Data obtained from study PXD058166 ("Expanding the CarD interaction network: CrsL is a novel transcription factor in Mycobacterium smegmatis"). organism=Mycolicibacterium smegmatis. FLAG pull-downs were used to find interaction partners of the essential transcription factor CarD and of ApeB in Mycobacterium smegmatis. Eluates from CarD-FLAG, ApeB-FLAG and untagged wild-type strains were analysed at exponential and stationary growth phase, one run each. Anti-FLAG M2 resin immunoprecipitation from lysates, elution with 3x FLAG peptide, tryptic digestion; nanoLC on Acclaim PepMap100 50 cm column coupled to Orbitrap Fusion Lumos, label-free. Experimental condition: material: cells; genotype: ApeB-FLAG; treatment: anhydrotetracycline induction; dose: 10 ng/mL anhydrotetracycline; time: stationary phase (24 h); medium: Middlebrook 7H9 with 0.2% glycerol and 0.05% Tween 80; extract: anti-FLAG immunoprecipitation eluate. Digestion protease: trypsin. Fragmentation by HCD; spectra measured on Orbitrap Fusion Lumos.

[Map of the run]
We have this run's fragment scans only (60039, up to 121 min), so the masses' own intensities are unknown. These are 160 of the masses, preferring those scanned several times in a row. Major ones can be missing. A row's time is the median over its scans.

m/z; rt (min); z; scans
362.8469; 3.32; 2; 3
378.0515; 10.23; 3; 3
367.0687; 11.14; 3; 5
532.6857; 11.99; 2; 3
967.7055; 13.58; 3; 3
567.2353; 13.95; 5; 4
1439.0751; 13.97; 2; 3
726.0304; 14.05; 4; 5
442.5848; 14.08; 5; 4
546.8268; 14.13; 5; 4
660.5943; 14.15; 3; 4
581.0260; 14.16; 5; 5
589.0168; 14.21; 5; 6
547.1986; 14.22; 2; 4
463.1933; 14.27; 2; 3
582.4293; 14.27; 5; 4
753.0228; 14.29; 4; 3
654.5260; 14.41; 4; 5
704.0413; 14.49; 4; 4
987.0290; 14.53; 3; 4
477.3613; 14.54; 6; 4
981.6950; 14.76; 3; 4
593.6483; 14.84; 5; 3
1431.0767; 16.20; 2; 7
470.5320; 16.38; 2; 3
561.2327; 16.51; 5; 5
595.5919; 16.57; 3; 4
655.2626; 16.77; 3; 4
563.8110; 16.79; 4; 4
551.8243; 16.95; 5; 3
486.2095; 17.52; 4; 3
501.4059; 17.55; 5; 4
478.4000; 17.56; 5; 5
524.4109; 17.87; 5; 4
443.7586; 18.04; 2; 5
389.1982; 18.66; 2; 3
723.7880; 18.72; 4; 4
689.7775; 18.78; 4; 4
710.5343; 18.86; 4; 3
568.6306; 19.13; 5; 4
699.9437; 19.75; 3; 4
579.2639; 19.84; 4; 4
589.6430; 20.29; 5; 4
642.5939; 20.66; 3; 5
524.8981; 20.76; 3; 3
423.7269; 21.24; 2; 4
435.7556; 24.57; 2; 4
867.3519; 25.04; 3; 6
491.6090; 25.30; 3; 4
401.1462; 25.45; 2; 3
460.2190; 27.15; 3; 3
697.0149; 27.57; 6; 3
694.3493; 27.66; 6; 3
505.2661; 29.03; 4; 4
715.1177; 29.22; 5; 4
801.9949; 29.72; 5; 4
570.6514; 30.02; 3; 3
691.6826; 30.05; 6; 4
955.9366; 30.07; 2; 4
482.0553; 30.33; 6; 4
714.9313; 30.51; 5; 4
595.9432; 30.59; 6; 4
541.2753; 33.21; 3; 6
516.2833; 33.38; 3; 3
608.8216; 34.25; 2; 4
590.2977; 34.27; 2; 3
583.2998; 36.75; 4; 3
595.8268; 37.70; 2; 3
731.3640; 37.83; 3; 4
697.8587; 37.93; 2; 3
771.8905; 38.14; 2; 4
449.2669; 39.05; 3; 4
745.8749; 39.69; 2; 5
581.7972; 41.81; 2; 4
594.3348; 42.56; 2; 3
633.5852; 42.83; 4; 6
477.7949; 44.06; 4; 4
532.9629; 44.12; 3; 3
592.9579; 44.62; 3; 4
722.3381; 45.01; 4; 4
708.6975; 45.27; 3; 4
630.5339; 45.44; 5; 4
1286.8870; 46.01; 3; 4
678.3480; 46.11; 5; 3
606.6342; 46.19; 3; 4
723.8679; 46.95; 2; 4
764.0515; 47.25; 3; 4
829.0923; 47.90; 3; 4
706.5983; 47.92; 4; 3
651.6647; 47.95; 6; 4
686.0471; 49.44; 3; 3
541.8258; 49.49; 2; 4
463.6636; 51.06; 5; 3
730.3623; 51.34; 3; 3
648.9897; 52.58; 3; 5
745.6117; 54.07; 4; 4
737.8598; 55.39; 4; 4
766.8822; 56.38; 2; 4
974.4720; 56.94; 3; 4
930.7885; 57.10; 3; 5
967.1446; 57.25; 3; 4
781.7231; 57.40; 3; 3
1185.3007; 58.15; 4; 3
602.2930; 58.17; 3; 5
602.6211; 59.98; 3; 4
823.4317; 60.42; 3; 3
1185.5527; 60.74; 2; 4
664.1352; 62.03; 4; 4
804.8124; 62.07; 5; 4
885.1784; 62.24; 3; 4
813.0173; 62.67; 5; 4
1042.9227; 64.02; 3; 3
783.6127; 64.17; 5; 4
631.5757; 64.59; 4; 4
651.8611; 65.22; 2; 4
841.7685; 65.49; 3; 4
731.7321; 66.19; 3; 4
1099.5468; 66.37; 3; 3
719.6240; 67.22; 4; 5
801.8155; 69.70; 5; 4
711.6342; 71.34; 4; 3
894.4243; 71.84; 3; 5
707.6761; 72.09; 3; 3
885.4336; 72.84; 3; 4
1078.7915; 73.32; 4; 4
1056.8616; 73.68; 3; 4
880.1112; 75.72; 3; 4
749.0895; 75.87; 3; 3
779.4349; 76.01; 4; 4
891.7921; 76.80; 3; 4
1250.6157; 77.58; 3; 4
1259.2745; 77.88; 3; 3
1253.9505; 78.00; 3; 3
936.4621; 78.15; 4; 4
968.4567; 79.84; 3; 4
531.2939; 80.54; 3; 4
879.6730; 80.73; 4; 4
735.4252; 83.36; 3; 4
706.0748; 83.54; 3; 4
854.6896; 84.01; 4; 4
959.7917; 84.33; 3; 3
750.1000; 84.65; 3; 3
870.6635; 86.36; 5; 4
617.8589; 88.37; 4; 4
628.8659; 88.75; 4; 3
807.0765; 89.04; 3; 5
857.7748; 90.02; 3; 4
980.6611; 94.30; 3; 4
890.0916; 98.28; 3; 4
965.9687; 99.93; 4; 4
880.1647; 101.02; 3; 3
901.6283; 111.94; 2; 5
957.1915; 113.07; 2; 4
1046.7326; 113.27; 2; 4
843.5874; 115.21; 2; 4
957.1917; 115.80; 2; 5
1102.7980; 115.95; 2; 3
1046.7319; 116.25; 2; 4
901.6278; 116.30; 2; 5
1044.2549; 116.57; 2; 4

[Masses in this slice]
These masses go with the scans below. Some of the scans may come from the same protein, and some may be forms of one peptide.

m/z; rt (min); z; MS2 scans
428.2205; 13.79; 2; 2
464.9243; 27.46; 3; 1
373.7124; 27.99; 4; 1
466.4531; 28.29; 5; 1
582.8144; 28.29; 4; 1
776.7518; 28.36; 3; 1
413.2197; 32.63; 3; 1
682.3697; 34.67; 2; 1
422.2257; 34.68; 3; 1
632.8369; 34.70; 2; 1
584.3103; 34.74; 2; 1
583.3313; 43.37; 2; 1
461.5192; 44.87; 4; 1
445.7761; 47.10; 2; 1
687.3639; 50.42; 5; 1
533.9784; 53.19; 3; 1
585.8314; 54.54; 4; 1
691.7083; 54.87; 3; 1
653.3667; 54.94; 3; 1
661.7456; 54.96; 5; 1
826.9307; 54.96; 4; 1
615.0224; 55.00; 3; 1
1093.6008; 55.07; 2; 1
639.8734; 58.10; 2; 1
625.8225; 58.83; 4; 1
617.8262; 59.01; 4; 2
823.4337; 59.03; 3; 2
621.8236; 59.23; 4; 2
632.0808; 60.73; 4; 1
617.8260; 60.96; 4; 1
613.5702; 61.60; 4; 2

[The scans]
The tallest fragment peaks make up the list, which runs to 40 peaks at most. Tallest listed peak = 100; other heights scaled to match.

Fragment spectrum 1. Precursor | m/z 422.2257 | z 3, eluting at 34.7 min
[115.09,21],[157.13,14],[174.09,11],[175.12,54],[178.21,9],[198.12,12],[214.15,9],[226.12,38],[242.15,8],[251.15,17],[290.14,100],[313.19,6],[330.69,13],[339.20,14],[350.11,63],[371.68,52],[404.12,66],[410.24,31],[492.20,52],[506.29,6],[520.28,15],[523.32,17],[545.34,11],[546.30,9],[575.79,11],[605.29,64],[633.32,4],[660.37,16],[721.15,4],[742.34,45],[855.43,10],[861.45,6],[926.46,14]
First choice: PQLAIHLSDDR
Estimated probability: 99%
Fragment matches: y2 (290.14) | y5 (605.29) | y1 (175.12) | y6^2+ (371.68) | y4 (492.20) | y6 (742.34) | b2 (226.12) | b4 (410.24) | internal IH (251.15) | b5 (523.32) | y9^2+ (520.28) | b3 (339.20) | y8 (926.46) | b6^2+ (330.69) | a2 (198.12) | y10-NH3^2+ (575.79) | y7 (855.43) | internal QL-CO (214.15) | internal QL (242.15) | b5-NH3 (506.29) | internal QLA (313.19)

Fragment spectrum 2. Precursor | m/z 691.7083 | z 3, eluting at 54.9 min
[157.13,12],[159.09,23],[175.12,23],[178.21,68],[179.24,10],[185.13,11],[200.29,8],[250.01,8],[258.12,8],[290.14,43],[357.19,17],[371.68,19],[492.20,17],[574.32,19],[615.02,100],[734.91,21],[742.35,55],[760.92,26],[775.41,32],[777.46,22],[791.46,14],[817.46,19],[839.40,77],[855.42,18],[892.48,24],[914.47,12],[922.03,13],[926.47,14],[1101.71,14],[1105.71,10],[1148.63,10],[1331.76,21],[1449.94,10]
Compared with scan 1, this peptide measures about 808.45 Da heavier. The peaks in common include that scan's y1, y2, y4, y6, y6^2+, y7 and y8. Shifted by that mass, divided by the ion's charge: scan 1's b5 to 1331.76 (b12 here), b6^2+ to 734.91 (b13^2+ here).
First choice: DDPILRVPQLAIHLSDDR
Estimated probability: 90%
Fragment matches: y16^3+ (615.02) | y6 (742.35) | y2 (290.14) | b16^2+ (892.48) | y1 (175.12) | b13^2+ (734.91) | b12 (1331.76) | y6^2+ (371.68) | b10^2+ (574.32) | y7 (855.42) | y4 (492.20) | y8 (926.47) | b14^2+ (791.46) | y16^2+ (922.03)

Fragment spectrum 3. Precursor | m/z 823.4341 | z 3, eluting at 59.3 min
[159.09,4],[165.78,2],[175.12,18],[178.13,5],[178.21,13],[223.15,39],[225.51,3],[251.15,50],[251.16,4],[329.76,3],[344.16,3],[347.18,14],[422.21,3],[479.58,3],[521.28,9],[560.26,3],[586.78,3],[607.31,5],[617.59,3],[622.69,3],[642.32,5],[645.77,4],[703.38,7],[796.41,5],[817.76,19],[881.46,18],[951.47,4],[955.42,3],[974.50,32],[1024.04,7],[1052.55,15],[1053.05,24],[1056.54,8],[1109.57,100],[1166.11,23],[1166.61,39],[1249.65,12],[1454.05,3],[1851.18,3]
First choice: HLNGVWGLGERPGVFIEFVADR
Estimated probability: 99%
Fragment matches: y20^2+ (1109.57) | b2 (251.15) | y21^2+ M+1 (1166.61) | a2 (223.15) | y17^2+ (974.50) | y19^2+ M+1 (1053.05) | y21^2+ (1166.11) | prec-NH3^3+ (817.76) | y16^2+ (881.46) | y1 (175.12) | y19^2+ (1052.55) | b3-H2O (347.18) | y11 (1249.65) | b5 (521.28) | y18^2+ (1024.04) | y12^2+ (703.38) | y14^2+ (796.41) | y5 (607.31) | Imm-W (159.09) | b4 (422.21) | y3-NH3 (344.16)

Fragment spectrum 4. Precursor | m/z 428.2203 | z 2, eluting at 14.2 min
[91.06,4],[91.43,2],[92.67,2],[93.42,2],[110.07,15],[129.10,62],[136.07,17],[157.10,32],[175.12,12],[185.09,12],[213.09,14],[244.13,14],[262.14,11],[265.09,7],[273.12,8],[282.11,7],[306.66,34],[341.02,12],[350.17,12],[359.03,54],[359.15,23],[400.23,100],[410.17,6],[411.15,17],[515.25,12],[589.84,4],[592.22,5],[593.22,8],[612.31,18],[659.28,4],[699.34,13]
First choice: GVSPDPQR
Estimated probability: 99%
Fragment matches: y3 (400.23) | a2 (129.10) | y5^2+ (306.66) | b2 (157.10) | y5 (612.31) | internal PD (213.09) | b3 (244.13) | y6 (699.34) | y1 (175.12) | internal SP (185.09) | y6^2+ (350.17) | y4 (515.25)

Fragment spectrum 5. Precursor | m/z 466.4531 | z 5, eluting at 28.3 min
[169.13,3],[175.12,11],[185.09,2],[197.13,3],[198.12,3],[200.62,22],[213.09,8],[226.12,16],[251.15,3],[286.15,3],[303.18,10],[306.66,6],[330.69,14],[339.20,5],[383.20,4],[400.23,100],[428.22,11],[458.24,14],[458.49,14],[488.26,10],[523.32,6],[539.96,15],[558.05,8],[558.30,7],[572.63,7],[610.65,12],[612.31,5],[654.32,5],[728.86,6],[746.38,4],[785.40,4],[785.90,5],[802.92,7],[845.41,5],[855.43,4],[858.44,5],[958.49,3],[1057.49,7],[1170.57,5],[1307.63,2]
Against scan 4, this peptide measures about 1472.80 Da heavier. Recurring here: scan 4's y1, y3, y5 and y5^2+.
First choice: VPQLAIHLSDDRKGVSPDPQR
Estimated probability: 90%
Fragment matches: y3 (400.23) | y3^2+ (200.62) | internal PQ (226.12) | y8^2+ (428.22) | y1 (175.12) | y2 (303.18) | internal PD (213.09) | y5^2+ (306.66) | internal PQLAI (523.32) | y13^2+ (728.86) | y14^2+ M+1 (785.90) | y15-NH3^2+ (845.41) | y5 (612.31) | internal PQL (339.20) | y3-NH3 (383.20) | y14^2+ (785.40) | y8 (855.43) | y2-NH3 (286.15) | a2 (169.13) | internal PQ-CO (198.12) | internal IH (251.15) | b2 (197.13) | internal SP (185.09)

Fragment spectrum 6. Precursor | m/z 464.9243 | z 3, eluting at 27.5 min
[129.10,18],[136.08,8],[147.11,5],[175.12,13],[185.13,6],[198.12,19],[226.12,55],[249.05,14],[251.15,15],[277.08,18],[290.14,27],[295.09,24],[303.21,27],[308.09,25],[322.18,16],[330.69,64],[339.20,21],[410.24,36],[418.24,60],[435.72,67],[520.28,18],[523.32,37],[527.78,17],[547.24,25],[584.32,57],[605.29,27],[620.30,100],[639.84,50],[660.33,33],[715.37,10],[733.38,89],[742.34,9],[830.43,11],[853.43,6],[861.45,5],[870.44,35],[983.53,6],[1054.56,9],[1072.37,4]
Relative to scan 1, the neutral mass is about 128.10 Da heavier. Recurring here: scan 1's b2, b3, b4, b5 and b6^2+. Moved by the same mass: that scan's y1 to 303.21 (y2 here), y2 to 418.24 (y3 here), y4 to 620.30 (y5 here), y5 to 733.38 (y6 here), y6 to 870.44 (y7 here).
First choice: PQLAIHLSDDRK
Estimated probability: 99%
Fragment matches: y5 (620.30) | y6 (733.38) | y7^2+ (435.72) | b6^2+ (330.69) | y3 (418.24) | y10^2+ (584.32) | b2 (226.12) | y11-NH3^2+ (639.84) | b5 (523.32) | b4 (410.24) | y7 (870.44) | y2 (303.21) | b3 (339.20) | a2 (198.12) | y1-H2O (129.10) | y9^2+ (527.78) | b6-NH3^2+ (322.18) | internal IH (251.15) | y6-H2O (715.37) | y9 (1054.56) | internal LA (185.13) | y8 (983.53) | y1 (147.11)

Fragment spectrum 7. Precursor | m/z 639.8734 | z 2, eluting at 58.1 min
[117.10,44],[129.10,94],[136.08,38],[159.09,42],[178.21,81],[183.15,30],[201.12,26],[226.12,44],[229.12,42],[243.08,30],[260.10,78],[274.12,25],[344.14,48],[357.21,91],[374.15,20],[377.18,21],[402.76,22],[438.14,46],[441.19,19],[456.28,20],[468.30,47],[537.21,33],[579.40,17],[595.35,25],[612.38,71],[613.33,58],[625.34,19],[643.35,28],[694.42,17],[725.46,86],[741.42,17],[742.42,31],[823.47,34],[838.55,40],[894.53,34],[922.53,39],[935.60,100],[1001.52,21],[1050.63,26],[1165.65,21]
First choice: IDDPILRVPQL
Estimated probability: 99%
Fragment matches: y8 (935.60) | y3 (357.21) | y6 (725.46) | y5 (612.38) | b3 (344.14) | y8^2+ (468.30) | internal PQ (226.12) | b2 (229.12) | y7 (838.55) | b8 (922.53) | a8 (894.53) | b7 (823.47) | a2 (201.12) | y9 (1050.63) | y5-NH3 (595.35) | y10 (1165.65) | y4 (456.28) | b4 (441.19) | internal PILRV (579.40)

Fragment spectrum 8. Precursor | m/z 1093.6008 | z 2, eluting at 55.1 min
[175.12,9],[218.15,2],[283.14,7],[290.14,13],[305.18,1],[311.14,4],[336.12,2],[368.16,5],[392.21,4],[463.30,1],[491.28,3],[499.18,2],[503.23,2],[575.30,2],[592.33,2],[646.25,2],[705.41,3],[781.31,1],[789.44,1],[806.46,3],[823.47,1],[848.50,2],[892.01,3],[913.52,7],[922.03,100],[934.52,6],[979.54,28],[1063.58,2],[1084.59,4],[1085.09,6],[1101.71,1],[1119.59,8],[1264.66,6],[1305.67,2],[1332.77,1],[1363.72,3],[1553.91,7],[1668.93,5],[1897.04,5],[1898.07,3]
Against scan 2, the neutral mass is about 113.08 Da heavier. Recurring here: that scan's y1, y2 and y16^2+.
First choice: IDDPILRVPQLAIHLSDDR
Estimated probability: 90%
Fragment matches: y16^2+ (922.03) | y17^2+ (979.54) | y2 (290.14) | y1 (175.12) | y16-NH3^2+ (913.52) | y11 (1264.66) | prec-NH3^2+ (1085.09) | b17 (1897.04) | prec-H2O^2+ (1084.59) | y12 (1363.72) | y10-H2O^2+ (575.30) | b7 (823.47)

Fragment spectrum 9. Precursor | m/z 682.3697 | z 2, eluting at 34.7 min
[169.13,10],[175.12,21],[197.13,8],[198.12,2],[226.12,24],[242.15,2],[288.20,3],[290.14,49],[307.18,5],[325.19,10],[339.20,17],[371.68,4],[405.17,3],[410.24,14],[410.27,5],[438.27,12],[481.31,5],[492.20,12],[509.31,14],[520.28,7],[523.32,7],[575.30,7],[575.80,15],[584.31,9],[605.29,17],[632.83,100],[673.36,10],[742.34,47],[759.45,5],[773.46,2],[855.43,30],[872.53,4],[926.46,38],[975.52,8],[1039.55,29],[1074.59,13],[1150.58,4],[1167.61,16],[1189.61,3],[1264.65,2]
Relative to scan 1, this peptide measures about 99.07 Da heavier. Shared peaks include scan 1's y2, y4, y5, y6, y6^2+, y7, y8 and y9^2+. Shifted by that mass: that scan's b2 to 325.19 (b3 here), b3 to 438.27 (b4 here), b4 to 509.31 (b5 here).
First choice: VPQLAIHLSDDR
Estimated probability: 99%
Fragment matches: y11^2+ (632.83) | y2 (290.14) | y6 (742.34) | y8 (926.46) | y7 (855.43) | y9 (1039.55) | internal PQ (226.12) | y1 (175.12) | internal PQL (339.20) | y5 (605.29) | y10 (1167.61) | y10-NH3^2+ (575.80) | internal PQLA (410.24) | b5 (509.31) | b10 (1074.59) | b4 (438.27) | y4 (492.20) | a2 (169.13) | b3 (325.19) | prec-H2O^2+ (673.36) | y10^2+ (584.31) | b2 (197.13) | y9^2+ (520.28) | y10-H2O^2+ (575.30) | internal PQLAI (523.32) | a4 (410.27) | b7 (759.45) | b3-H2O (307.18) | a5 (481.31) | y10-NH3 (1150.58) | b8 (872.53) | y6^2+ (371.68) | b11 (1189.61) | y3 (405.17) | internal QL (242.15) | y11 (1264.65) | internal PQ-CO (198.12)

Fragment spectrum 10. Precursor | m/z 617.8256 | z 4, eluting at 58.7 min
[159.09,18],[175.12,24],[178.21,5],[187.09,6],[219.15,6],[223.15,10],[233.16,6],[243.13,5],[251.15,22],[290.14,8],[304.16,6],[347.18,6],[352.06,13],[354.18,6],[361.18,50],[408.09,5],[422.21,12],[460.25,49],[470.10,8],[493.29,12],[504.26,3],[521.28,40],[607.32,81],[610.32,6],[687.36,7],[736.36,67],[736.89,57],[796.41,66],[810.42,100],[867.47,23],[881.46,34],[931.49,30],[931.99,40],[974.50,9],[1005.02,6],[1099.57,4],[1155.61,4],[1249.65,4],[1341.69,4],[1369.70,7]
Same neutral mass as scan 3, at another charge. Shared peaks include that scan's b4, b5, y1, y5, y11, y14^2+, y16^2+ and y17^2+.
First choice: HLNGVWGLGERPGVFIEFVADR
Estimated probability: 99%
Fragment matches: b15^2+ (810.42) | y5 (607.32) | y6 (736.36) | y14^2+ (796.41) | b14^2+ (736.89) | y3 (361.18) | y4 (460.25) | b17^2+ M+1 (931.99) | b5 (521.28) | y16^2+ (881.46) | b17^2+ (931.49) | y1 (175.12) | b2 (251.15) | Imm-W (159.09) | a5 (493.29) | b4 (422.21) | a2 (223.15) | y17^2+ (974.50) | y2 (290.14) | b13^2+ (687.36) | b3-H2O (347.18) | b18^2+ (1005.02) | y5^2+ (304.16) | b6^2+ (354.18) | b11^2+ (610.32) | internal IE (243.13) | y11 (1249.65) | b5-NH3 (504.26)

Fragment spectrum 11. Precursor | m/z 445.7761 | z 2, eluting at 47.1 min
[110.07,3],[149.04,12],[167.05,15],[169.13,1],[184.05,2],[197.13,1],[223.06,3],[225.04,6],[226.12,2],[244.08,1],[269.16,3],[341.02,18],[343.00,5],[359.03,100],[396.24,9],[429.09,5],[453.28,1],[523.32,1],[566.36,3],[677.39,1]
Against scan 9, the neutral mass is about 473.19 Da lighter. Recurring here: scan 9's b2. Moved by the same mass, divided by the ion's charge: that scan's y6 to 269.16 (y2 here), y8 to 453.28 (y4 here), y9 to 566.36 (y5 here), y11^2+ to 396.24 (y7^2+ here).
First choice: VPQLAIHL
Estimated probability: 90%
Fragment matches: y7^2+ (396.24) | y2 (269.16) | y5 (566.36) | Imm-H (110.07) | y4 (453.28) | a2 (169.13) | b2 (197.13) | y6-NH3 (677.39)

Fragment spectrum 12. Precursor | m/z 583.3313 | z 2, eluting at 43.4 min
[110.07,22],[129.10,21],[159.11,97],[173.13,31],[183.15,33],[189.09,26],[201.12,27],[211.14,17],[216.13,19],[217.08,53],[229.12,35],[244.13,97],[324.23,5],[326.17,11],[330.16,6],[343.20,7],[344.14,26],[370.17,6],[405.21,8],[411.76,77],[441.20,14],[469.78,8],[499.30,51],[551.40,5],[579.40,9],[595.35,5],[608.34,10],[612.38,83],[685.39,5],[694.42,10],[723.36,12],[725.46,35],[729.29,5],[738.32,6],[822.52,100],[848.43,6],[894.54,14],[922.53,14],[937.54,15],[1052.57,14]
Compared with scan 7, this peptide measures about 113.08 Da lighter. The peaks in common include that scan's b2, b3, b4 and b8. Shifted by that mass: that scan's y3 to 244.13 (y2 here), y4 to 343.20 (y3 here), y5 to 499.30 (y4 here), y6 to 612.38 (y5 here), y7 to 725.46 (y6 here).
First choice: IDDPILRVPQ
Estimated probability: 99%
Fragment matches: y7 (822.52) | y2 (244.13) | y5 (612.38) | y7^2+ (411.76) | y4 (499.30) | y6 (725.46) | b2 (229.12) | internal PI-CO (183.15) | a2 (201.12) | b3 (344.14) | internal PI (211.14) | y8 (937.54) | b8 (922.53) | a8 (894.54) | y9 (1052.57) | b4 (441.20) | y3-NH3 (326.17) | internal PILRV (579.40) | y3 (343.20) | y5-NH3 (595.35) | internal PIL (324.23)

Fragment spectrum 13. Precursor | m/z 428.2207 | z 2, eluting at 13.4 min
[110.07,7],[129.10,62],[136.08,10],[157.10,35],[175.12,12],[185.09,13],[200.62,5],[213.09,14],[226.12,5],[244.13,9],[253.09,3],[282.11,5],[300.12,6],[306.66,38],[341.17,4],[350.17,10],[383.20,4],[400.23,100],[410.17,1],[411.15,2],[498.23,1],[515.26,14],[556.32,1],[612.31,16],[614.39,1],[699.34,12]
Same precursor as scan 4. Recurring here: that scan's b3, y1, y3, y4, y5, y5^2+, y6 and y6^2+.
First choice: GVSPDPQR
Estimated probability: 99%
Fragment matches: y3 (400.23) | a2 (129.10) | y5^2+ (306.66) | b2 (157.10) | y5 (612.31) | y4 (515.26) | internal PD (213.09) | internal SP (185.09) | y6 (699.34) | y1 (175.12) | y6^2+ (350.17) | b3 (244.13) | internal SPD (300.12) | internal SPD-H2O (282.11) | b3-H2O (226.12) | y6-H2O^2+ (341.17) | y3-NH3 (383.20) | y4-NH3 (498.23)

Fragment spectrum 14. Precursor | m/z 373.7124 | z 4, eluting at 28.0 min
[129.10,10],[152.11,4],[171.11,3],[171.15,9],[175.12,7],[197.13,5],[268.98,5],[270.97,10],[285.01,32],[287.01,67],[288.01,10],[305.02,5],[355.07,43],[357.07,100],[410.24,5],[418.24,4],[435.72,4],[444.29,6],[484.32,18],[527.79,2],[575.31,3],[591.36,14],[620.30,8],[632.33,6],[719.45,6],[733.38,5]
Relative to scan 6, this peptide measures about 99.07 Da heavier. The peaks in common include that scan's y3, y5, y6, y7^2+ and y9^2+.
First choice: VPQLAIHLSDDRK
Estimated probability: 90%
Fragment matches: y1-H2O (129.10) | y5 (620.30) | y6 (733.38) | b2 (197.13) | y7^2+ (435.72) | y2^2+ (152.11) | y3 (418.24) | y9^2+ (527.79)

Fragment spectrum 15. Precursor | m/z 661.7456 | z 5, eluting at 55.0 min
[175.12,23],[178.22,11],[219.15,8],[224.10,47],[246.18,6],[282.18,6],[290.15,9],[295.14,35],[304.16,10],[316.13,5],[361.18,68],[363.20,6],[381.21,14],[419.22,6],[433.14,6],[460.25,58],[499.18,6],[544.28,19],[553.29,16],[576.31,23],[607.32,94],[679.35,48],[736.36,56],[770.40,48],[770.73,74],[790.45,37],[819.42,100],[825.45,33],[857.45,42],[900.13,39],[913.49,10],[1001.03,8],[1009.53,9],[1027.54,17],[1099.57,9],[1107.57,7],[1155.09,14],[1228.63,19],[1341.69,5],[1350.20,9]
Against scan 10, the neutral mass is about 836.42 Da heavier. Shared peaks include that scan's y1, y2, y3, y4, y5, y5^2+ and y6. Moved by the same mass, divided by the ion's charge: that scan's b14^2+ to 1155.09 (b22^2+ here), b15^2+ to 1228.63 (b23^2+ here).
First choice: GVSPDPQRHLNGVWGLGERPGVFIEFVADR
Estimated probability: 90%
Fragment matches: b23^3+ (819.42) | y5 (607.32) | b22^3+ M+1 (770.73) | y3 (361.18) | y4 (460.25) | y6 (736.36) | b22^3+ (770.40) | b13^2+ (679.35) | b16^2+ (857.45) | b25^3+ (900.13) | y1 (175.12) | b10^2+ (544.28) | b23^2+ (1228.63) | b22^2+ (1155.09) | y5^2+ (304.16) | y2 (290.15)

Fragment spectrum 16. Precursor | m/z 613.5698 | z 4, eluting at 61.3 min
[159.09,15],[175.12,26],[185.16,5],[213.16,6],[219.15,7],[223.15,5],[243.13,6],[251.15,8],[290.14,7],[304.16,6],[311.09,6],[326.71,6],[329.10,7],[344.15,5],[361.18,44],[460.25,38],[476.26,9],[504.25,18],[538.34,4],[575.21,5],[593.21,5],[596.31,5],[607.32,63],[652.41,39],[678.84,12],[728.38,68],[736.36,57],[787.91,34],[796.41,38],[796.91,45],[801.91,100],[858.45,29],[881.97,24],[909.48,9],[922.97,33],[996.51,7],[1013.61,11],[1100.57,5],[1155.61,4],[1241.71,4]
Relative to scan 10, the neutral mass is about 17.02 Da lighter. Shared peaks include that scan's y1, y2, y3, y4, y5, y5^2+, y6 and y14^2+. Moved by the same mass, divided by the ion's charge: that scan's b5 to 504.25, b13^2+ to 678.84, b14^2+ to 728.38, b15^2+ to 801.91, b17^2+ to 922.97.
First choice: HLN[Ammonia-loss]GVWGLGERPGVFIEFVADR
Estimated probability: 70%
Fragment matches: b15^2+ (801.91) | b14^2+ (728.38) | y5 (607.32) | y6 (736.36) | y14^2+ M+1 (796.91) | y3 (361.18) | y14^2+ (796.41) | y4 (460.25) | b17^2+ (922.97) | b16^2+ (858.45) | y1 (175.12) | b5 (504.25) | Imm-W (159.09) | b13^2+ (678.84) | a5 (476.26) | b2 (251.15) | y2 (290.14) | y8 (996.51) | y5^2+ (304.16) | internal IE (243.13) | y3-NH3 (344.15) | a2 (223.15)

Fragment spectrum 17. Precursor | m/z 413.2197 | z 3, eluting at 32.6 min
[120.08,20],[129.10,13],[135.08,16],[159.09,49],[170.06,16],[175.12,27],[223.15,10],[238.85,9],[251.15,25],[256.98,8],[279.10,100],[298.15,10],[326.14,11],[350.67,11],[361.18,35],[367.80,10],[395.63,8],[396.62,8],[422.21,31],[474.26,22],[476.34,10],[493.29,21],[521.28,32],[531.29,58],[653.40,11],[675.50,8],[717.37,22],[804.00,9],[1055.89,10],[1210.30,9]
Against scan 10, this peptide measures about 1230.64 Da lighter. The peaks in common include that scan's b2, b4, b5 and y1.
First choice: HLNGVWGLGER
Estimated probability: 99%
Fragment matches: y5 (531.29) | Imm-W (159.09) | y3 (361.18) | b5 (521.28) | b4 (422.21) | y1 (175.12) | b2 (251.15) | y6 (717.37) | y4 (474.26) | a5 (493.29) | y6-NH3^2+ (350.67) | a2 (223.15)

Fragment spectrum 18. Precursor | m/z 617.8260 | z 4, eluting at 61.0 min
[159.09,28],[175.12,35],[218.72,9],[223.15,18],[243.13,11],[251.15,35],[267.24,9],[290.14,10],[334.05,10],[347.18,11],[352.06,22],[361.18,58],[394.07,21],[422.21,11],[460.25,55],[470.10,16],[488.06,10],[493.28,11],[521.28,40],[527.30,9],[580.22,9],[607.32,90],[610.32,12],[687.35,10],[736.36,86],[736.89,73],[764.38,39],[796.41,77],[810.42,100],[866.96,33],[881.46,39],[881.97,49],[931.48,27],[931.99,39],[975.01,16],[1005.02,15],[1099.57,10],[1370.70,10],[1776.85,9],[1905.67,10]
Same precursor as scan 10, but 2 min later. Shared peaks include that scan's y1, y2, y3, y4, y5, y6, y14^2+ and y16^2+.
First choice: HLNGVWGLGERPGVFIEFVADR
Estimated probability: 99%
Fragment matches: b15^2+ (810.42) | y5 (607.32) | y6 (736.36) | y14^2+ (796.41) | b14^2+ (736.89) | y3 (361.18) | y4 (460.25) | y16^2+ M+1 (881.97) | b5 (521.28) | b7 (764.38) | b17^2+ M+1 (931.99) | y16^2+ (881.46) | y1 (175.12) | b2 (251.15) | b16^2+ (866.96) | Imm-W (159.09) | b17^2+ (931.48) | a2 (223.15) | b18^2+ (1005.02) | b11^2+ (610.32) | b4 (422.21) | internal IE (243.13) | a5 (493.28) | b3-H2O (347.18) | y2 (290.14) | b13^2+ (687.35)

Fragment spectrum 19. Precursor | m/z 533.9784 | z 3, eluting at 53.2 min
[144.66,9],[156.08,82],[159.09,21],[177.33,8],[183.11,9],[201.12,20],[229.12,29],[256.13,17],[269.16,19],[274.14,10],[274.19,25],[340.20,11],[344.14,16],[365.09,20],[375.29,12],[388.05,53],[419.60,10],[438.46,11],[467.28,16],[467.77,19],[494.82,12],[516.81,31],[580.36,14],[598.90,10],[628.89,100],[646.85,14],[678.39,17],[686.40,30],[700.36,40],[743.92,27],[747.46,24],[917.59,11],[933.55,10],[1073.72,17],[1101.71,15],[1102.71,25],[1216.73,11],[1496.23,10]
Against scan 7, the neutral mass is about 321.18 Da heavier. Recurring here: scan 7's b2 and b3. Shifted by that mass, divided by the ion's charge: scan 7's y3 to 678.39 (y6 here), y8^2+ to 628.89 (y11^2+ here).
First choice: IDDPILRVPQLAIH
Estimated probability: 99%
Fragment matches: y11^2+ (628.89) | y1 (156.08) | y12^2+ (686.40) | b2 (229.12) | y13^2+ (743.92) | a2 (201.12) | y2 (269.16) | y6 (678.39) | b3 (344.14) | y10^2+ (580.36) | y3 (340.20) | y11^3+ (419.60)

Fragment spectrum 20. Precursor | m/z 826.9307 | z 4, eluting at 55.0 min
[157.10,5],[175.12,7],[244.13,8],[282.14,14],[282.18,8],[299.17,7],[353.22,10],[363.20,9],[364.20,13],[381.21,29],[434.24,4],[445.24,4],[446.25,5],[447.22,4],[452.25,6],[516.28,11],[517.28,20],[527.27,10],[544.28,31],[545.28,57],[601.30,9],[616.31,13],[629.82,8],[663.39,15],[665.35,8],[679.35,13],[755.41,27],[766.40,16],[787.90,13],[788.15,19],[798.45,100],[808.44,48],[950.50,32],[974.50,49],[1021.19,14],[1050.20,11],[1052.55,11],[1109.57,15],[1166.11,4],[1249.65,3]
Against scan 3, the neutral mass is about 836.41 Da heavier. Recurring here: scan 3's y1, y11, y17^2+, y19^2+, y20^2+ and y21^2+.
First choice: GVSPDPQRHLNGVWGLGERPGVFIEFVADR
Estimated probability: 90%
Fragment matches: y17^2+ (974.50) | y25^3+ (950.50) | y20^2+ (1109.57) | y27^3+ (1021.19) | y14-NH3^2+ (787.90) | b13^2+ (679.35) | y28^3+ (1050.20) | y19^2+ (1052.55) | b11^2+ (601.30) | b3 (244.13) | b12^2+ (629.82) | y1 (175.12) | b2 (157.10) | y21^2+ (1166.11) | internal EFVA (447.22) | y11 (1249.65)

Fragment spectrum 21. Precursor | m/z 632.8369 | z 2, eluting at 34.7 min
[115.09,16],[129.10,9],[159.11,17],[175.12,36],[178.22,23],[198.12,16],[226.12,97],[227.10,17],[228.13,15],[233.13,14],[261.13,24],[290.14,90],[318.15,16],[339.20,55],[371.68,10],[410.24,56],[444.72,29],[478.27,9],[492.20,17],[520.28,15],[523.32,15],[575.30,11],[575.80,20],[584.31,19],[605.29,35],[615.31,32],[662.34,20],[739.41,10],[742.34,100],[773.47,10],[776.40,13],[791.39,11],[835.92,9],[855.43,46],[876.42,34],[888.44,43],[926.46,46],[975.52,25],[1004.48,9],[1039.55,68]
Same neutral mass as scan 1, at another charge and at about the same time. The peaks in common include that scan's y2, y4, y5, y6, y6^2+, y7, y8 and y9^2+.
First choice: PQLAIHLSDDR
Estimated probability: 99%
Fragment matches: y6 (742.34) | b2 (226.12) | y2 (290.14) | y9 (1039.55) | b4 (410.24) | b3 (339.20) | y7 (855.43) | y8 (926.46) | y1 (175.12) | y5 (605.29) | b9 (975.52) | y10-NH3^2+ (575.80) | y10^2+ (584.31) | y4 (492.20) | a2 (198.12) | y9^2+ (520.28) | b5 (523.32) | y10-H2O^2+ (575.30) | b7 (773.47) | y6^2+ (371.68)

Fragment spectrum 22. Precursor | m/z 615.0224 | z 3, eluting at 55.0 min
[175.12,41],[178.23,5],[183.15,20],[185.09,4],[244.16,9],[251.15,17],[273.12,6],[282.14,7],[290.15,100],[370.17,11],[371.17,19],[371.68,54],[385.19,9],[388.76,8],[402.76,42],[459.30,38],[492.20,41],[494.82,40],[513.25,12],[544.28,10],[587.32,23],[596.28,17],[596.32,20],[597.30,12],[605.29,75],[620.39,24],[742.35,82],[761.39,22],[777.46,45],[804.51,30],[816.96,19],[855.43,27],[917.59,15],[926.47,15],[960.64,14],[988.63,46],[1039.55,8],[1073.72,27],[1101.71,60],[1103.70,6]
Against scan 2, the neutral mass is about 230.06 Da lighter. The peaks in common include that scan's y1, y2, y4, y6, y6^2+, y7 and y8. Moved by the same mass, divided by the ion's charge: scan 2's b10^2+ to 459.30 (b8^2+ here), b12 to 1101.71 (b10 here), b16^2+ to 777.46 (b14^2+ here).
First choice: PILRVPQLAIHLSDDR
Estimated probability: 99%
Fragment matches: y2 (290.15) | y6 (742.35) | y5 (605.29) | b10 (1101.71) | y6^2+ (371.68) | b9 (988.63) | b14^2+ (777.46) | b7^2+ (402.76) | y4 (492.20) | y1 (175.12) | b9^2+ (494.82) | b8^2+ (459.30) | b7 (804.51) | y7 (855.43) | a10 (1073.72) | a2 (183.15) | y14^2+ (816.96) | internal IH (251.15) | y8 (926.47) | b8 (917.59) | a9 (960.64) | y9 (1039.55) | y2-NH3 (273.12)

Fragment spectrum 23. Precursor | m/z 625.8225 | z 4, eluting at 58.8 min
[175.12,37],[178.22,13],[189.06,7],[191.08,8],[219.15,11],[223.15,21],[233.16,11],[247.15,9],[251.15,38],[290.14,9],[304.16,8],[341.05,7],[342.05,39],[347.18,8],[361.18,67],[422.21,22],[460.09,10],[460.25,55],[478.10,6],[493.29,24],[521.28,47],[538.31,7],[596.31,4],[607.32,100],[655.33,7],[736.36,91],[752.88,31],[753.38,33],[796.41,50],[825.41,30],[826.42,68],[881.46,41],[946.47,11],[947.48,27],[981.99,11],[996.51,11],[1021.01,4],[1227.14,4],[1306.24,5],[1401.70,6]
Against scan 3, the neutral mass is about 31.98 Da heavier. Shared peaks include scan 3's b2, b4, b5, y1, y5, y14^2+ and y16^2+.
First choice: HLNGVW[Dioxidation]GLGERPGVFIEFVADR
Estimated probability: 90%
Fragment matches: y5 (607.32) | y6 (736.36) | b15^2+ (826.42) | y3 (361.18) | y4 (460.25) | y14^2+ (796.41) | b5 (521.28) | y16^2+ (881.46) | b2 (251.15) | y1 (175.12) | b14^2+ M+1 (753.38) | b14^2+ (752.88) | b17^2+ (947.48) | a5 (493.29) | b4 (422.21) | a2 (223.15) | internal VF-CO (219.15) | y17-NH3^2+ (981.99) | y8 (996.51) | internal VF (247.15) | y2 (290.14) | b3-H2O (347.18) | y5^2+ (304.16) | b18^2+ (1021.01)

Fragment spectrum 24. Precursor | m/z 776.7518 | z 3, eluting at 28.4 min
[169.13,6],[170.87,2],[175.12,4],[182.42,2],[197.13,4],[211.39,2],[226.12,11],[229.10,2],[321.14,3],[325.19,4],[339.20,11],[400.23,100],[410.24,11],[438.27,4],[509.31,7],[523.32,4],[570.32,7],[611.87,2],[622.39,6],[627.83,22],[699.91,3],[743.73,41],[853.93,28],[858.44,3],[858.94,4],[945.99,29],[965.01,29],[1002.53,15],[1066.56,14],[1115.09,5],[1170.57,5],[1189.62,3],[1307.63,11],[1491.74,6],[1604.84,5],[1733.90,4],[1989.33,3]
The same neutral mass as scan 5, at another charge and at about the same time. Shared peaks include scan 5's b2, y1 and y3.
First choice: VPQLAIHLSDDRKGVSPDPQR
Estimated probability: 99%
Fragment matches: y3 (400.23) | y20^3+ (743.73) | y17^2+ (945.99) | b18^2+ (965.01) | y15^2+ (853.93) | y11^2+ (627.83) | y18^2+ (1002.53) | y19^2+ (1066.56) | internal PQ (226.12) | internal PQL (339.20) | internal PQLA (410.24) | y10^2+ (570.32) | b5 (509.31) | b6 (622.39) | a2 (169.13) | y20^2+ (1115.09) | b3 (325.19) | y1 (175.12) | b2 (197.13) | internal PQLAI (523.32) | b4 (438.27) | b11 (1189.62)

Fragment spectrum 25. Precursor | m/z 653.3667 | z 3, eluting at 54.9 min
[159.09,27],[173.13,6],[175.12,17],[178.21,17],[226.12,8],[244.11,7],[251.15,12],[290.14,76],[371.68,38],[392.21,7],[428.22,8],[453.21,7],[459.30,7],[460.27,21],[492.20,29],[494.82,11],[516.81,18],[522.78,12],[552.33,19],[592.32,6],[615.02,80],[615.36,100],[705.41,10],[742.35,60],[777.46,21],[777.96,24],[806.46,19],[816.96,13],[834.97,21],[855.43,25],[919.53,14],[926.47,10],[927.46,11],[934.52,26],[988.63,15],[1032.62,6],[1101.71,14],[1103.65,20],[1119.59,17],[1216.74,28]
Against scan 2, the neutral mass is about 115.02 Da lighter. Shared peaks include that scan's y1, y2, y4, y6, y6^2+, y7, y8 and y16^3+. Moved by the same mass, divided by the ion's charge: scan 2's b10^2+ to 516.81 (b9^2+ here), b12 to 1216.74 (b11 here), b16^2+ to 834.97 (b15^2+ here).
First choice: DPILRVPQLAIHLSDDR
Estimated probability: 99%
Fragment matches: y16^3+ M+1 (615.36) | y16^3+ (615.02) | y2 (290.14) | y6 (742.35) | y6^2+ (371.68) | y4 (492.20) | b11 (1216.74) | y7 (855.43) | b14^2+ M+1 (777.96) | b14^2+ (777.46) | b15^2+ (834.97) | b8^2+ (460.27) | b10 (1103.65) | b10^2+ (552.33) | b9^2+ (516.81) | y1 (175.12) | b8 (919.53) | y14^2+ (816.96) | internal IH (251.15) | y8 M+1 (927.46) | y8 (926.47) | internal PQ (226.12) | y7^2+ (428.22) | internal HLSD (453.21) | b9 (1032.62)

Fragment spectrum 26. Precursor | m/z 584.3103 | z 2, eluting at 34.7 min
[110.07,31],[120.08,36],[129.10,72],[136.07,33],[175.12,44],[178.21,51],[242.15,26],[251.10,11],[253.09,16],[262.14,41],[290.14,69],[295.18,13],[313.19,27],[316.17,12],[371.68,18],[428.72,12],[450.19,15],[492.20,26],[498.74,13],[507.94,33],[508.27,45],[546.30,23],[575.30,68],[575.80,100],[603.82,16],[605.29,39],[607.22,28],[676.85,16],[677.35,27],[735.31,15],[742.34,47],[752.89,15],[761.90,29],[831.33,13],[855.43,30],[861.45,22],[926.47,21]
Compared with scan 1, this peptide measures about 97.05 Da lighter. The peaks in common include that scan's y1, y2, y4, y5, y6, y6^2+, y7 and y8. Shifted by that mass: scan 1's b3 to 242.15 (b2 here), b4 to 313.19 (b3 here).
First choice: QLAIHLSDDR
Estimated probability: 99%
Fragment matches: prec-NH3^2+ (575.80) | y2 (290.14) | prec-H2O^2+ (575.30) | y6 (742.34) | y1 (175.12) | y5 (605.29) | Imm-H (110.07) | y7 (855.43) | b3 (313.19) | y4 (492.20) | b2 (242.15) | b5-NH3 (546.30) | b8-NH3 (861.45) | y8 (926.47) | y6^2+ (371.68) | b3-H2O (295.18)

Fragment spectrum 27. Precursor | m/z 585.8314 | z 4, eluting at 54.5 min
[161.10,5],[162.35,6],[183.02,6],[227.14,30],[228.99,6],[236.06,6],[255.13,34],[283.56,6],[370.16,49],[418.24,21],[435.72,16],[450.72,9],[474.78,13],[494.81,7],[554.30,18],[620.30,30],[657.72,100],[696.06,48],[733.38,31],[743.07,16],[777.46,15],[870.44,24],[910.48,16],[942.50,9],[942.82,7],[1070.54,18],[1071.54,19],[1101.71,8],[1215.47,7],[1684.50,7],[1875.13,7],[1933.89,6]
First choice: [Delta:H(2)C(2)]-IDDPILRVPQLAIHLSDDRK
Estimated probability: 35%
Fragment matches: y17^3+ (657.72) | b3 (370.16) | y18^3+ (696.06) | b2 (255.13) | y6 (733.38) | a2 (227.14) | y5 (620.30) | y7 (870.44) | y3 (418.24) | y7^2+ (435.72) | b8^2+ (474.78)

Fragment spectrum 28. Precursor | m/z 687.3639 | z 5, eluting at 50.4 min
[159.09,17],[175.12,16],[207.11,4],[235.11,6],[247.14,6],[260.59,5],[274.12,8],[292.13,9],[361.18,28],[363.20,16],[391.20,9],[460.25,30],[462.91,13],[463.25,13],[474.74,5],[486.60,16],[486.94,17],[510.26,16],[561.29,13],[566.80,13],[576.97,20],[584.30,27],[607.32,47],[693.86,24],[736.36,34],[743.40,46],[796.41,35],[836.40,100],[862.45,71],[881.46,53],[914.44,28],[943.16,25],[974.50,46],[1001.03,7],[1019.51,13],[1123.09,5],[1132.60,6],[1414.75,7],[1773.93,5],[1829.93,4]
Against scan 20, this peptide measures about 128.09 Da heavier. The peaks in common include that scan's y1 and y17^2+. Shifted by that mass, divided by the ion's charge: scan 20's b12^2+ to 693.86 (b13^2+ here), b13^2+ to 743.40 (b14^2+ here).
First choice: KGVSPDPQRHLNGVWGLGERPGVFIEFVADR
Estimated probability: 90%
Fragment matches: y16^2+ (881.46) | y5 (607.32) | y17^2+ (974.50) | b14^2+ (743.40) | y14^2+ (796.41) | y6 (736.36) | y4 (460.25) | y3 (361.18) | b6 (584.30) | b13^2+ (693.86) | b16^3+ (576.97) | Imm-W (159.09) | y1 (175.12) | b13^3+ M+1 (463.25) | b13^3+ (462.91) | internal VF (247.14) | b9-NH3^2+ (474.74)

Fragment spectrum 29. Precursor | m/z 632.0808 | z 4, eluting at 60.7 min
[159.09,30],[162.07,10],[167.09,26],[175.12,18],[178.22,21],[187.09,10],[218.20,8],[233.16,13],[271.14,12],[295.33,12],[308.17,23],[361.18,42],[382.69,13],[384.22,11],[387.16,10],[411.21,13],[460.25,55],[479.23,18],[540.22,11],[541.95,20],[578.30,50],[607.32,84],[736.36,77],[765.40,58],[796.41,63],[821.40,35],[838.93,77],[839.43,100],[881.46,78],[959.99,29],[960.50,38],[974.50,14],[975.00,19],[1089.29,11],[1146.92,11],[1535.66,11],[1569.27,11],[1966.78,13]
Against scan 3, this peptide measures about 57.01 Da heavier. Shared peaks include that scan's y1, y5, y14^2+, y16^2+ and y17^2+. Shifted by that mass: scan 3's b2 to 308.17, b4 to 479.23, b5 to 578.30.
First choice: H[Carbamidomethyl]LNGVWGLGERPGVFIEFVADR
Estimated probability: 50%
Other possibilities: [Carbamidomethyl]-HLNGVWGLGERPGVFIEFVADR 20%
Same sequence; the site is what is uncertain.
Fragment matches (top candidate): b15^2+ M+1 (839.43) | y5 (607.32) | y16^2+ (881.46) | y6 (736.36) | b15^2+ (838.93) | y14^2+ (796.41) | b14^2+ (765.40) | y4 (460.25) | b5 (578.30) | y3 (361.18) | b17^2+ M+1 (960.50) | b7 (821.40) | Imm-W (159.09) | b17^2+ (959.99) | a1 (167.09) | b2 (308.17) | y17^2+ M+1 (975.00) | y1 (175.12) | b4 (479.23) | y17^2+ (974.50) | b6^2+ (382.69) | b7^2+ (411.21) | internal LNGV (384.22)

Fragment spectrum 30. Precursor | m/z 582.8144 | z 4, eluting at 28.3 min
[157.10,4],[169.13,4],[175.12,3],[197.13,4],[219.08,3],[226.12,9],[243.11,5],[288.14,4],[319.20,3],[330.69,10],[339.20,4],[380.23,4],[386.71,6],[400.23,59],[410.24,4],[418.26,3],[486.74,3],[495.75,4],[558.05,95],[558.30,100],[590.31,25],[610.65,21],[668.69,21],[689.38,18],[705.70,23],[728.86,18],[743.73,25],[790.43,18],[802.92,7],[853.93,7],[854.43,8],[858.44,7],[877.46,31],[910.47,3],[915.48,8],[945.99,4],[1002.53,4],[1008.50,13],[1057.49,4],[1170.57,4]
Same neutral mass as scan 5, at another charge and at about the same time. Shared peaks include that scan's b2, y1, y3 and y13^2+.
First choice: VPQLAIHLSDDRKGVSPDPQR
Estimated probability: 99%
Fragment matches: y20^4+ M+1 (558.30) | y20^4+ (558.05) | y3 (400.23) | y20^3+ (743.73) | y18^3+ (668.69) | y13^2+ (728.86) | y15^2+ M+1 (854.43) | y15^2+ (853.93) | y17^2+ (945.99) | y18^2+ (1002.53) | internal PQLA (410.24) | a2 (169.13) | internal PQL (339.20) | b2 (197.13) | b7^2+ (380.23) | y16^2+ (910.47) | y1 (175.12)

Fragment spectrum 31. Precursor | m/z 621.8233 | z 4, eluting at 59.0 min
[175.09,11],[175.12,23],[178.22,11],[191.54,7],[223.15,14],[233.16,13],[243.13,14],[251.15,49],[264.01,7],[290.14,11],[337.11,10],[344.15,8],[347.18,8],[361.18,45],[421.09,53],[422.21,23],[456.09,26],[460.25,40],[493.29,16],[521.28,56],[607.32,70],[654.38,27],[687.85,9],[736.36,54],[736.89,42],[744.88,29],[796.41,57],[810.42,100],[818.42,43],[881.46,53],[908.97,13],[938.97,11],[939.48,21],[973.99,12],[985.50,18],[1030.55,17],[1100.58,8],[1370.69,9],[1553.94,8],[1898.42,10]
Against scan 3, the neutral mass is about 15.98 Da heavier. Recurring here: scan 3's b2, b4, b5, y1, y5, y14^2+ and y16^2+.
First choice: HLNGVW[Oxidation]GLGERPGVFIEFVADR
Estimated probability: 90%
Fragment matches: y5 (607.32) | y14^2+ (796.41) | b5 (521.28) | y6 (736.36) | y16^2+ (881.46) | b2 (251.15) | y3 (361.18) | b15^2+ (818.42) | y4 (460.25) | b14^2+ (744.88) | y1 (175.12) | b4 (422.21) | b17^2+ (939.48) | a5 (493.29) | a2 (223.15) | internal IE (243.13) | y17-NH3^2+ (973.99) | y2 (290.14) | b3-H2O (347.18) | y3-NH3 (344.15)

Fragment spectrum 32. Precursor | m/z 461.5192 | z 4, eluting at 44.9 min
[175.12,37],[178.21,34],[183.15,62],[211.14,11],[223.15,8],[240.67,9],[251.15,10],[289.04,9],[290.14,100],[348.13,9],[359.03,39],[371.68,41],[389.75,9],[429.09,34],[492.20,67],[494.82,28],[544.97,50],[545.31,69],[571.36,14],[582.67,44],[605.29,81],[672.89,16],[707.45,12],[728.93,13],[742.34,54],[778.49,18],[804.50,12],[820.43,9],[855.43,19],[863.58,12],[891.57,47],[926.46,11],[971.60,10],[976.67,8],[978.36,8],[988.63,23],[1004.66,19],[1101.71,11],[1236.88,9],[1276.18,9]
The same neutral mass as scan 22, in a different charge state, but 10 min earlier. Shared peaks include scan 22's y1, y2, y4, y5, y6, y6^2+, y7 and y8.
First choice: PILRVPQLAIHLSDDR
Estimated probability: 99%
Fragment matches: y2 (290.14) | y5 (605.29) | y14^3+ M+1 (545.31) | y4 (492.20) | a2 (183.15) | y6 (742.34) | y14^3+ (544.97) | y15^3+ (582.67) | y6^2+ (371.68) | y1 (175.12) | b9^2+ (494.82) | b9 (988.63) | y7 (855.43) | b7 (804.50) | b2 (211.14) | y8 (926.46) | b10 (1101.71) | internal IH (251.15) | b9-NH3 (971.60) | b4^2+ (240.67) | internal IH-CO (223.15)

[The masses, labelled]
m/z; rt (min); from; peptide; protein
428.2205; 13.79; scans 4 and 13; GVSPDPQR; apeB
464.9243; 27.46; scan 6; PQLAIHLSDDRK; apeB
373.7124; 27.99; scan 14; VPQLAIHLSDDRK; apeB
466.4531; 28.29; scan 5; VPQLAIHLSDDRKGVSPDPQR; apeB
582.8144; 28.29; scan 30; VPQLAIHLSDDRKGVSPDPQR; apeB
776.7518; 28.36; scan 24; VPQLAIHLSDDRKGVSPDPQR; apeB
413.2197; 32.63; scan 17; HLNGVWGLGER; apeB
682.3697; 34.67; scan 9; VPQLAIHLSDDR; apeB
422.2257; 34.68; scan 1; PQLAIHLSDDR; apeB
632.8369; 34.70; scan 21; PQLAIHLSDDR; apeB
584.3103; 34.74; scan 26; QLAIHLSDDR; apeB
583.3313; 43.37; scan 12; IDDPILRVPQ; apeB
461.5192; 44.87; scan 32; PILRVPQLAIHLSDDR; apeB
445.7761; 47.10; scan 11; VPQLAIHL; apeB
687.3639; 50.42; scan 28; KGVSPDPQRHLNGVWGLGERPGVFIEFVADR; apeB
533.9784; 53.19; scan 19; IDDPILRVPQLAIH; apeB
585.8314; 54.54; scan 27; [Delta:H(2)C(2)]-IDDPILRVPQLAIHLSDDRK (only a guess); apeB, if the peptide is right
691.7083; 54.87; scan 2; DDPILRVPQLAIHLSDDR; apeB
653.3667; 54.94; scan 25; DPILRVPQLAIHLSDDR; apeB
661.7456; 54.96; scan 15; GVSPDPQRHLNGVWGLGERPGVFIEFVADR; apeB
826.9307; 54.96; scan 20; GVSPDPQRHLNGVWGLGERPGVFIEFVADR; apeB
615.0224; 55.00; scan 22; PILRVPQLAIHLSDDR; apeB
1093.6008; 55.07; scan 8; IDDPILRVPQLAIHLSDDR; apeB
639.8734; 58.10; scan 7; IDDPILRVPQL; apeB
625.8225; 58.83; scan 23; HLNGVW[Dioxidation]GLGERPGVFIEFVADR; apeB
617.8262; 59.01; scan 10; HLNGVWGLGERPGVFIEFVADR; apeB
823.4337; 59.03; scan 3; HLNGVWGLGERPGVFIEFVADR; apeB
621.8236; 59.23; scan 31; HLNGVW[Oxidation]GLGERPGVFIEFVADR; apeB
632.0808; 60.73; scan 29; H[Carbamidomethyl]LNGVWGLGERPGVFIEFVADR (uncertain); apeB, if the peptide is right
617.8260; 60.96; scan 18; HLNGVWGLGERPGVFIEFVADR; apeB
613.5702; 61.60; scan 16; HLN[Ammonia-loss]GVWGLGERPGVFIEFVADR (uncertain); apeB, if the peptide is right

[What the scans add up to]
- Scans 1, 2, 3, 4, 5, 6, 7, 8, 9, 10, 11, 12, 13, 14, 15, 17, 18, 19, 20, 21, 22, 23, 24, 25, 26, 28, 30, 31 and 32: 19 peptides of Probable M18 family aminopeptidase 2 (apeB, I7FLC6). These scans cover residues 140-189 of its 421 residues. Scans 16, 27 and 29 may belong here too.